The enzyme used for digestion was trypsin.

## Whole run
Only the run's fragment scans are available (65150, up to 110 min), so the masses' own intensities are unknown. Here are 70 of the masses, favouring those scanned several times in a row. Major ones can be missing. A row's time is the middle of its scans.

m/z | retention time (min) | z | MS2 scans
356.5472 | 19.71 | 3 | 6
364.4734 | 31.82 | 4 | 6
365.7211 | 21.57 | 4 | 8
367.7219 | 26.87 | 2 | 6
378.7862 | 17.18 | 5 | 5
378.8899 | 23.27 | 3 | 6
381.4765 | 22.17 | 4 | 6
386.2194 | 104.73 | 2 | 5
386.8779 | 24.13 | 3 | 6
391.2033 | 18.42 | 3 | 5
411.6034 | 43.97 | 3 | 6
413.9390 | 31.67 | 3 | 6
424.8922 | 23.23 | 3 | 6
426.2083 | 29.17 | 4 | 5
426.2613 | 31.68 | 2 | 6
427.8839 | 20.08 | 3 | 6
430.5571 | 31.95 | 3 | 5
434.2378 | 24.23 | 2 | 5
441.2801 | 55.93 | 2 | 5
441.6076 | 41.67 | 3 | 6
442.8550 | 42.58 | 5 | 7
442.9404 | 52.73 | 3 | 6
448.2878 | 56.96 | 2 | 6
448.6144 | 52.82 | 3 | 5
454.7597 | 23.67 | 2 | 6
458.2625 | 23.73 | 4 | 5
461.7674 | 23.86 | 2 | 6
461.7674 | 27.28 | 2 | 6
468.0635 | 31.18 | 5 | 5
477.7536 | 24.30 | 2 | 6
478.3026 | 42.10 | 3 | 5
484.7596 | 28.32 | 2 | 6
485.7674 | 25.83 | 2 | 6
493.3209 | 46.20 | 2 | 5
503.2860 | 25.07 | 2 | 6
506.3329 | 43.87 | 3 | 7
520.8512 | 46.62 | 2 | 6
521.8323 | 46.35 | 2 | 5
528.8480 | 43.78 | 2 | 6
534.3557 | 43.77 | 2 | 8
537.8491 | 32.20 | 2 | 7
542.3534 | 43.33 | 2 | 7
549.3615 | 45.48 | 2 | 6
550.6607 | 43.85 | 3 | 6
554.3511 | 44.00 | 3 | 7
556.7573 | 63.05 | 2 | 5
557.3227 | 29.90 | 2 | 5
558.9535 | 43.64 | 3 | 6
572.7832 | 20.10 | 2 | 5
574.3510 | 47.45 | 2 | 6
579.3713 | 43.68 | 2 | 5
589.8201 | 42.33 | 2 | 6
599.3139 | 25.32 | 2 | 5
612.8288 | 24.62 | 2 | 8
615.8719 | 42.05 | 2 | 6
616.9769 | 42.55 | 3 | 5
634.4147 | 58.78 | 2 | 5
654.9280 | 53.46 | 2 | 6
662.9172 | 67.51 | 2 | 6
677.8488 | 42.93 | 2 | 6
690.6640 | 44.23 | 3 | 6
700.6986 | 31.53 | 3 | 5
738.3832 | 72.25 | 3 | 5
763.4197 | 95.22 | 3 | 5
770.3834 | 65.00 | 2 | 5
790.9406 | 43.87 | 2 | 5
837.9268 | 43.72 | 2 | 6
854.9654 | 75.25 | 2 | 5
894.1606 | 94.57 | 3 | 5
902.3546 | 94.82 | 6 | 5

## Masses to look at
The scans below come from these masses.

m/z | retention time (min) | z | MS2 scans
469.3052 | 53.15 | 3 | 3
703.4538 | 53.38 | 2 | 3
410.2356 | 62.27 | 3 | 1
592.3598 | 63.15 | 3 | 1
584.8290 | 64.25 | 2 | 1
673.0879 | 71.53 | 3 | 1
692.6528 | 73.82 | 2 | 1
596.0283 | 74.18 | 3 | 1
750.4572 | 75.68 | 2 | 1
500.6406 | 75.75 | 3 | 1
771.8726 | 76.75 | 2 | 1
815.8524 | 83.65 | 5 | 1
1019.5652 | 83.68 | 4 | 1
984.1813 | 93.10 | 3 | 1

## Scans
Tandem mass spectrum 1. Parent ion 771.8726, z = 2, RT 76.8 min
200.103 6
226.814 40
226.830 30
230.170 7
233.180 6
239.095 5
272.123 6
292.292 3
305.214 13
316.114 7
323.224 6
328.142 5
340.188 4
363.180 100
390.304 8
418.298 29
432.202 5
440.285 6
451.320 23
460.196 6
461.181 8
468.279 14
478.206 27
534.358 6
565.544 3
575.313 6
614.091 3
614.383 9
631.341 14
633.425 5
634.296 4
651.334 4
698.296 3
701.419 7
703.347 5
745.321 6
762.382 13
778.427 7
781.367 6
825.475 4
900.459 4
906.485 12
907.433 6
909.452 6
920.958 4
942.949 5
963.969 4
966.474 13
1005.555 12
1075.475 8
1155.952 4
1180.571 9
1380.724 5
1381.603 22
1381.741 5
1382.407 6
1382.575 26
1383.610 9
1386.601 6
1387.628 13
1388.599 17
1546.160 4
Peptide: [+304.2071]-YYMFGVN[+0.9840]GMR
How sure: 99%
Ion assignments: 363.18 y3, 478.21 y4, 631.34 b2, 468.28 b1, 762.38 b3, 305.21 tag ion, 966.47 b5, 1180.57 b7, 461.18 y4-NH3, 1075.48 y9, 272.12 int. GVN[+0.9840], 460.20 y4-H2O, 909.45 b4, 781.37 y7, 440.29 a1, 634.30 y6

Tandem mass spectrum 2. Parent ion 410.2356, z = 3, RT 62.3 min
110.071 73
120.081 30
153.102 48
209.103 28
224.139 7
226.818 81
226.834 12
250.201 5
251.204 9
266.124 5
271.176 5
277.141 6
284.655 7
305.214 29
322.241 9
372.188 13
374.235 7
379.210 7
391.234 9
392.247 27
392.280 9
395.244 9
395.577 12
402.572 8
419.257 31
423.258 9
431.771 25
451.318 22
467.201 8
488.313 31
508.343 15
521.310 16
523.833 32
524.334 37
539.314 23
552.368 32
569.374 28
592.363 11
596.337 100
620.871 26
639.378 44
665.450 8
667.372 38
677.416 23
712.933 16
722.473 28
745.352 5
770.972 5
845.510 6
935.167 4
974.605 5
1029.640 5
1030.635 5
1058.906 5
Peptide: unidentified

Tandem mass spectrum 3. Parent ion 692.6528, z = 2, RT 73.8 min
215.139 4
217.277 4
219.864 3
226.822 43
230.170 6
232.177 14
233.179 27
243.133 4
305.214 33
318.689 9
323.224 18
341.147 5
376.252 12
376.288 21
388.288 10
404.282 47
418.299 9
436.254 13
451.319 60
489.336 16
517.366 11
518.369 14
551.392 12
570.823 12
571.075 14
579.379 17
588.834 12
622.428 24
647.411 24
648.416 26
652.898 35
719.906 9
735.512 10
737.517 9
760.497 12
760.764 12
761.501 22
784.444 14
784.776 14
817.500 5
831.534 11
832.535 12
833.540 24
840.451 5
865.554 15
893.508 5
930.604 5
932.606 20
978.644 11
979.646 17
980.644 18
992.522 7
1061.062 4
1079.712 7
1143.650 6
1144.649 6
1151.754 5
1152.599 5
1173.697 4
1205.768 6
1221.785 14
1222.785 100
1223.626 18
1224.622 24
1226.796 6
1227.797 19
Peptide: none found

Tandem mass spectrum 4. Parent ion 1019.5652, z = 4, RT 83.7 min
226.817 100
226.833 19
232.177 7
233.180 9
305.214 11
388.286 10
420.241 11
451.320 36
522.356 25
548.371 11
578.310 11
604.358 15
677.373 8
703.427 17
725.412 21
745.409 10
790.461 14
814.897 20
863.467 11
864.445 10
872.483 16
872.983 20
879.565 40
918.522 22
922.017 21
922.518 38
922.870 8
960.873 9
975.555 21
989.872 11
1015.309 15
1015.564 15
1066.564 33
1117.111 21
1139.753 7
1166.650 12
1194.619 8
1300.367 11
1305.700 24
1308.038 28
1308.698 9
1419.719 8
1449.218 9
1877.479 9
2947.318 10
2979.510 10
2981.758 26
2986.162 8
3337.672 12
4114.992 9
Peptide: [+304.2071]-DLAVC[+57.0215]IYGDK[+304.2071]VPADK[+304.2071]YMNTEPFLAK[+304.2071]
How sure: 90%
Ion assignments: 879.57 y5, 922.52 b11²⁺ iso1, 451.32 y1, 522.36 y2, 1117.11 y14²⁺, 922.02 b11²⁺, 975.56 y11²⁺, 872.98 b10²⁺ iso1, 703.43 b4, 872.48 b10²⁺, 1015.31 precursor-NH3⁴⁺, 1015.56 precursor-NH3⁴⁺ iso1, 604.36 b3, 1166.65 y15²⁺, 305.21 tag ion, 420.24 b1, 863.47 b5

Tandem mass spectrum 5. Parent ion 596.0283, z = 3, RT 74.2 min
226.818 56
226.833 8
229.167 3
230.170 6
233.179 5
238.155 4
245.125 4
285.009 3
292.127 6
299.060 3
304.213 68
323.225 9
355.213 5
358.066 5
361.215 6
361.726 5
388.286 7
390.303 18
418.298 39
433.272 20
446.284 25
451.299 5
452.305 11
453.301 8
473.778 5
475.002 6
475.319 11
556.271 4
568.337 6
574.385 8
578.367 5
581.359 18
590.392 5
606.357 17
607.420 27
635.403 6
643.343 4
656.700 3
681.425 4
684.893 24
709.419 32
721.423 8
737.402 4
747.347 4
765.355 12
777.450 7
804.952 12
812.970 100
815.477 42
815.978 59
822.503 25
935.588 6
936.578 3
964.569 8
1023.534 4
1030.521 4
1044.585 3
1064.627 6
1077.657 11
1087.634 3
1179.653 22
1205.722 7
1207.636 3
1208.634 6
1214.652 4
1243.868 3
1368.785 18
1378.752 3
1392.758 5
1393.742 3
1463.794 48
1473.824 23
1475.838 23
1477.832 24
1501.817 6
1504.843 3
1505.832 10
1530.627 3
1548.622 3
Peptide: [+304.2071]-IYQLIEDK[+304.2071]R
How sure: 99%
Ion assignments: 304.21 y2²⁺, 418.30 b1, 709.42 b3, 607.42 y2, 822.50 b4, 684.89 y8²⁺, 1179.65 b7, 1368.79 y8, 390.30 a1, 581.36 b2, 1077.66 y6, 964.57 y5, 1205.72 y7, 1064.63 b6, 935.59 b5, 361.73 y3²⁺, 590.39 y2-NH3, 681.43 a3

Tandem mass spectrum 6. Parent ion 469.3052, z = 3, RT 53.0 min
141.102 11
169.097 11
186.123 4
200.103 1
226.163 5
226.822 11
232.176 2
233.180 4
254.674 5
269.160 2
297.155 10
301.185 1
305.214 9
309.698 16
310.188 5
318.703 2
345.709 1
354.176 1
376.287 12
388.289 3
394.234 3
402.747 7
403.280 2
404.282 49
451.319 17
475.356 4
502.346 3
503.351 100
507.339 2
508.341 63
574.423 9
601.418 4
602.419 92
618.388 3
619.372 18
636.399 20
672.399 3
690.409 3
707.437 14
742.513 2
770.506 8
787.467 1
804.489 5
Peptide: [+304.2071]-VVVPAQGK[+304.2071]
How sure: 99%
Ion assignments: 503.35 b2, 602.42 b3, 508.34 y2, 404.28 b1, 636.40 y3, 619.37 y3-NH3, 451.32 y1, 707.44 y4, 376.29 a1, 169.10 int. PA, 141.10 int. PA-CO, 297.16 int. PAQ, 574.42 a3, 305.21 tag ion, 770.51 b5, 402.75 y5²⁺, 226.16 y1²⁺, 310.19 y3-NH3²⁺, 804.49 y5, 254.67 y2²⁺, 475.36 a2, 394.23 y5-NH3²⁺, 618.39 y3-H2O, 690.41 y4-NH3, 318.70 y3²⁺, 742.51 a5, 345.71 y4-NH3²⁺, 200.10 int. AQ, 354.18 int. PAQG, 787.47 y5-NH3

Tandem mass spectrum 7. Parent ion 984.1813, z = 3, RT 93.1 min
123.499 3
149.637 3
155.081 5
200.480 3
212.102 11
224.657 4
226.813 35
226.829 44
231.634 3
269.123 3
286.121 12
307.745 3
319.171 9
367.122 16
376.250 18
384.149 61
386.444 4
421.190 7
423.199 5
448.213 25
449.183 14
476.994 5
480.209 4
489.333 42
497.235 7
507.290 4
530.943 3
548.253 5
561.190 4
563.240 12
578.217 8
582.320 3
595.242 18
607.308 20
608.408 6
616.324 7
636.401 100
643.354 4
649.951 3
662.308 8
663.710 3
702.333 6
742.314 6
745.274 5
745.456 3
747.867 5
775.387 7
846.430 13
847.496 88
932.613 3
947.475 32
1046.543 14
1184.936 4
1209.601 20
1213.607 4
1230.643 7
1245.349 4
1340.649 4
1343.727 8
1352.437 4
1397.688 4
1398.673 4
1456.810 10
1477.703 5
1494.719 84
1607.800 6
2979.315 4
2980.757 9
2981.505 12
Peptide: [+304.2071]-AIFPNPNGDLLPGMYVTALVDEGSR
How sure: 99%
Ion assignments: 636.40 b3, 847.50 b5, 1494.72 y14, 384.15 int. PNGD, 489.33 b2, 947.48 y9, 448.21 y4, 1209.60 y11, 595.24 int. PNPNGD, 376.25 b1, 449.18 int. PGMY, 1046.54 y10, 846.43 y8, 286.12 int. PGM, 563.24 y5, 212.10 int. PN, 1456.81 b11, 319.17 y3, 662.31 y6, 1343.73 b10, 497.24 int. PNGDL, 775.39 y7, 1230.64 b9, 608.41 a3, 1607.80 y15, 1477.70 y14-NH3, 548.25 int. PGMYV, 423.20 int. PNPN, 747.87 y14²⁺, 155.08 int. PG, 1340.65 y12, 1213.61 b9-NH3, 269.12 int. PNG

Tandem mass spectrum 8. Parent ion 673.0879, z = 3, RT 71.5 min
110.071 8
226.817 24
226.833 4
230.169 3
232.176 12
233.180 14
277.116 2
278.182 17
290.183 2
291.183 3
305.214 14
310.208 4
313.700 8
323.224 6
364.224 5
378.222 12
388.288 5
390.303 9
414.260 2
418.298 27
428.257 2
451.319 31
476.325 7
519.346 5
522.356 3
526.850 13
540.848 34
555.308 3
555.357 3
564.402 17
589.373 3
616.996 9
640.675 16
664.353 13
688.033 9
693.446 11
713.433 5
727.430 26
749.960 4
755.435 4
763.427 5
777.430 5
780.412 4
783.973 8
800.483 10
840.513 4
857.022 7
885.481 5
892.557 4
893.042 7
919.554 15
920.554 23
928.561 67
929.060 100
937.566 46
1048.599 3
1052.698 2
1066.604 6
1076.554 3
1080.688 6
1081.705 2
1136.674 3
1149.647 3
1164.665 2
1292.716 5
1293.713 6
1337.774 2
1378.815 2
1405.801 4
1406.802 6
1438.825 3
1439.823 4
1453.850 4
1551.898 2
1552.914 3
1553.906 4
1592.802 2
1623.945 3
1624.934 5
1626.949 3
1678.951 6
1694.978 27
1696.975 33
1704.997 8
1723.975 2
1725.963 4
Peptide: [+304.2071]-LTK[+304.2071]EPFEIK[+304.2071]
How sure: 99%
Ion assignments: 937.57 y5, 540.85 b4²⁺, 451.32 y1, 418.30 b1, 727.43 b7²⁺, 564.40 y2, 919.55 y5-H2O, 305.21 tag ion, 693.45 y3, 800.48 y8²⁺, 390.30 a1, 783.97 b8²⁺, 476.33 b3²⁺, 1066.60 y6, 1080.69 b4, 519.35 b2, 840.51 y4, 1453.85 b7, 749.96 y7²⁺, 589.37 b5²⁺, 1048.60 y6-H2O, 1052.70 a4

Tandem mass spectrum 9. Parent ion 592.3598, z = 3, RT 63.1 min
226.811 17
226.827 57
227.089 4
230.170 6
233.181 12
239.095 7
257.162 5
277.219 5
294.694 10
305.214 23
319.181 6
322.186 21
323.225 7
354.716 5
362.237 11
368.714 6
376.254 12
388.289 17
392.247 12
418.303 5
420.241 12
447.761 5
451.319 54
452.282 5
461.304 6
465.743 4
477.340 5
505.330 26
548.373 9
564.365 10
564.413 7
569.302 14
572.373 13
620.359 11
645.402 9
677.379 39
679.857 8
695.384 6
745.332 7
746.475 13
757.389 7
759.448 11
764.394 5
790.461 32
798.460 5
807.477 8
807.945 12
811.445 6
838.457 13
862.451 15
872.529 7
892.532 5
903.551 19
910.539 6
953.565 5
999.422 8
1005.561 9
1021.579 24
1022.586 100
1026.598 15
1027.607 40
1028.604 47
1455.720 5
Peptide: [+304.2071]-GVSEILINGHK[+304.2071]
How sure: 99%
Ion assignments: 451.32 y1, 677.38 b4, 790.46 b5, 305.21 tag ion, 903.55 b6, 759.45 y4, 362.24 b1, 294.69 y2²⁺, 645.40 y3, 872.53 y5, 461.30 b2

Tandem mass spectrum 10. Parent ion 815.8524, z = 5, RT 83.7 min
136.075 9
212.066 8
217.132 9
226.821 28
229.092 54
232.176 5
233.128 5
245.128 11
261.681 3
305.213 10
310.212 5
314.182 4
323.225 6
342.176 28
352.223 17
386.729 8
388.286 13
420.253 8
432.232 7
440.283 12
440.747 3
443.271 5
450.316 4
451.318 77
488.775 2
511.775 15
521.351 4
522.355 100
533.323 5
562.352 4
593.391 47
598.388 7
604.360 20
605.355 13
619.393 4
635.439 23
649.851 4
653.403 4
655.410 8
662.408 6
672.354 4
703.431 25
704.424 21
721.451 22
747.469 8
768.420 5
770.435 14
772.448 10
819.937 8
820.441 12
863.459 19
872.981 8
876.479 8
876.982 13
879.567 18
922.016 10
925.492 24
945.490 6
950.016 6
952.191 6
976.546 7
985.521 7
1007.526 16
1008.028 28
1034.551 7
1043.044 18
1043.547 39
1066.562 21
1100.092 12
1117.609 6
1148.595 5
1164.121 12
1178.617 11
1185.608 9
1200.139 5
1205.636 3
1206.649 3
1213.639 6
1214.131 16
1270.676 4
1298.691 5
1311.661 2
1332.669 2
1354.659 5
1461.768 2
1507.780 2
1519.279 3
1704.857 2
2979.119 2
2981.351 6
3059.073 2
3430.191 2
Same neutral mass as scan 4, at another charge and at about the same time. Shared peaks include that scan's b3, b4, b5, b11²⁺, y1, y2 and y5.
Peptide: [+304.2071]-DLAVC[+57.0215]IYGDK[+304.2071]VPADK[+304.2071]YMNTEPFLAK[+304.2071]
How sure: 90%
Ion assignments: 522.36 y2, 451.32 y1, 703.43 b4, 635.44 y3, 704.42 int. GDK[+304.2071]V, 604.36 b3, 863.46 b5, 879.57 y5, 605.36 int. GDK[+304.2071], 440.28 y5²⁺, 1178.62 b8-H2O, 922.02 b11²⁺, 305.21 tag ion, 136.08 Y immonium, 976.55 b6, 768.42 int. YGDK[+304.2071], 533.32 b2, 261.68 y2²⁺, 1311.66 b9

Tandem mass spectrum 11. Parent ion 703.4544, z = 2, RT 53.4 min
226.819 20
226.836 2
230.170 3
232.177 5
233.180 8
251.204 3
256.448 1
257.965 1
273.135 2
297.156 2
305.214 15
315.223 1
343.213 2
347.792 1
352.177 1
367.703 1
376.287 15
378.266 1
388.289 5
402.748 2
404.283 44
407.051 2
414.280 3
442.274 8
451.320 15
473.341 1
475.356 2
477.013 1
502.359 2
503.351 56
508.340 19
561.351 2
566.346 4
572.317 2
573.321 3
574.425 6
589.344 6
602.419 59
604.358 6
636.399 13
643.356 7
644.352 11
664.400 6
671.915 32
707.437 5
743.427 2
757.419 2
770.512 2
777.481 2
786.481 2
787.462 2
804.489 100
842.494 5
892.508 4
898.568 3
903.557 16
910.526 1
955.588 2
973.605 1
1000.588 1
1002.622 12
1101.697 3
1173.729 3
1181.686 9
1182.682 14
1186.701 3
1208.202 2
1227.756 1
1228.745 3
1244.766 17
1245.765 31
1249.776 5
Same neutral mass as scan 6, in a different charge state and at about the same time. Shared peaks include scan 6's b3, b5, y1, y2, y3, y4, y5 and y5²⁺.
Peptide: [+304.2071]-VVVPAQGK[+304.2071]
How sure: 99%
Ion assignments: 804.49 y5, 602.42 b3, 503.35 b2, 404.28 b1, 508.34 y2, 903.56 y6, 451.32 y1, 376.29 a1, 305.21 tag ion, 636.40 y3, 1002.62 y7, 574.43 a3, 707.44 y4, 898.57 b6, 955.59 b7, 770.51 b5, 475.36 a2, 787.46 y5-NH3, 297.16 int. PAQ, 402.75 y5²⁺

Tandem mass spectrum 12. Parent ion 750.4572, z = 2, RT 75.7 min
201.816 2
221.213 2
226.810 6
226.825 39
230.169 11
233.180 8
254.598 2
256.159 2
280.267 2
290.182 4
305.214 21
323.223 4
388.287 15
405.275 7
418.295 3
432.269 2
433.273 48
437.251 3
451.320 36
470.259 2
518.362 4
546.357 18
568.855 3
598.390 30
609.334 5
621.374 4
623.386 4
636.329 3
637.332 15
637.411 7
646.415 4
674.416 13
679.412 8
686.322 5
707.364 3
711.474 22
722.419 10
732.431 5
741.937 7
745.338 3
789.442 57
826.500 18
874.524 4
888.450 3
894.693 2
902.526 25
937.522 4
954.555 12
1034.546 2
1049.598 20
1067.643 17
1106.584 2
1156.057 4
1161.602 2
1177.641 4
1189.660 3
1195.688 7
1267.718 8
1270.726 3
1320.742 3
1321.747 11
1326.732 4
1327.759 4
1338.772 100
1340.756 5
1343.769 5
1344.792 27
Peptide: [+304.2071]-QLQDIFK[+304.2071]
How sure: 99%
Ion assignments: 789.44 b4, 433.27 b1, 451.32 y1, 598.39 y2, 902.53 b5, 711.47 y3, 305.21 tag ion, 1049.60 b6, 546.36 b2, 826.50 y4, 1067.64 y6, 674.42 b3, 954.56 y5, 405.28 a1, 518.36 a2, 646.42 a3, 470.26 int. LQDI

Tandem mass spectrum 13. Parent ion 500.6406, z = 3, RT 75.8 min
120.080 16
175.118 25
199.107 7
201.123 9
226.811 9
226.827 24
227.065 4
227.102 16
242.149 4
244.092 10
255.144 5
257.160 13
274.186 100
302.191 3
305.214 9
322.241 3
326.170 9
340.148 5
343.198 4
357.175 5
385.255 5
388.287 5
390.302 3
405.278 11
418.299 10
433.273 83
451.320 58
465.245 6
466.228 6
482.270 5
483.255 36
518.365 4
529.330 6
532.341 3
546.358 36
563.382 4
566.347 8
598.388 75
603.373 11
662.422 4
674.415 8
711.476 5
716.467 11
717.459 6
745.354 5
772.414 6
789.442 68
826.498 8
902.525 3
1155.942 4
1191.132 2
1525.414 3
Same neutral mass as scan 12, in a different charge state and at about the same time. Shared peaks include scan 12's b2, b3, b4, b5, y1, y2, y3 and y4.
Peptide: [+304.2071]-QLQDIFK[+304.2071]
How sure: 98%
Ion assignments: 433.27 b1, 598.39 y2, 789.44 b4, 451.32 y1, 546.36 b2, 120.08 F immonium, 405.28 a1, 244.09 int. QD, 305.21 tag ion, 826.50 y4, 674.42 b3, 529.33 b2-NH3, 772.41 b4-NH3, 711.48 y3, 357.18 int. LQD, 242.15 int. LQ, 518.37 a2, 902.53 b5

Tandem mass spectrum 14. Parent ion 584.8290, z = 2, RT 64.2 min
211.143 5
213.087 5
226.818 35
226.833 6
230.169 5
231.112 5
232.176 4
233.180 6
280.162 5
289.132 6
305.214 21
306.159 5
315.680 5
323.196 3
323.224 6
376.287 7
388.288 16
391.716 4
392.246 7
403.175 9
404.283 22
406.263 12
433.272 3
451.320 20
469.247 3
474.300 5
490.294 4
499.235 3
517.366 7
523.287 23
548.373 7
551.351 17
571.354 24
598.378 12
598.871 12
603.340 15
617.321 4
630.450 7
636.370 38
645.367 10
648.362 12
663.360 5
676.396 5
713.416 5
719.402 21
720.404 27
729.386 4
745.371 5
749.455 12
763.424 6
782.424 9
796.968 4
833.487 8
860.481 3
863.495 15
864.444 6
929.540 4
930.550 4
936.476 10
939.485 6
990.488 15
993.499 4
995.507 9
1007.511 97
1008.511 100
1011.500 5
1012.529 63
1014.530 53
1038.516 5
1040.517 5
Peptide: [+304.2071]-SMILNMR
How sure: 55%
Alternative assignments: another sequence or form (45%)
Ion assignments: 636.37 b3, 523.29 b2, 305.21 tag ion, 863.50 b5, 749.46 b4, 403.18 y3-NH3, 392.25 b1, 289.13 y2-NH3, 306.16 y2

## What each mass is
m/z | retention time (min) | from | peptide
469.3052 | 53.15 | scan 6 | [+304.2071]-VVVPAQGK[+304.2071]
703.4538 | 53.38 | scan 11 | [+304.2071]-VVVPAQGK[+304.2071]
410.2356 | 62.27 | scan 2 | no label
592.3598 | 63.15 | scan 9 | [+304.2071]-GVSEILINGHK[+304.2071]
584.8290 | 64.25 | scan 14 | [+304.2071]-SMILNMR (uncertain)
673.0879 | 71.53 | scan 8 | [+304.2071]-LTK[+304.2071]EPFEIK[+304.2071]
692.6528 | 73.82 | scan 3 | no label
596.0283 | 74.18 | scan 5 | [+304.2071]-IYQLIEDK[+304.2071]R
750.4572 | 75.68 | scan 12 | [+304.2071]-QLQDIFK[+304.2071]
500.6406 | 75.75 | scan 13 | [+304.2071]-QLQDIFK[+304.2071]
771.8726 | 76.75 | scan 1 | [+304.2071]-YYMFGVN[+0.9840]GMR
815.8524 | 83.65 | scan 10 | [+304.2071]-DLAVC[+57.0215]IYGDK[+304.2071]VPADK[+304.2071]YMNTEPFLAK[+304.2071]
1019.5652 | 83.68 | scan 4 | [+304.2071]-DLAVC[+57.0215]IYGDK[+304.2071]VPADK[+304.2071]YMNTEPFLAK[+304.2071]
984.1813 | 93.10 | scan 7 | [+304.2071]-AIFPNPNGDLLPGMYVTALVDEGSR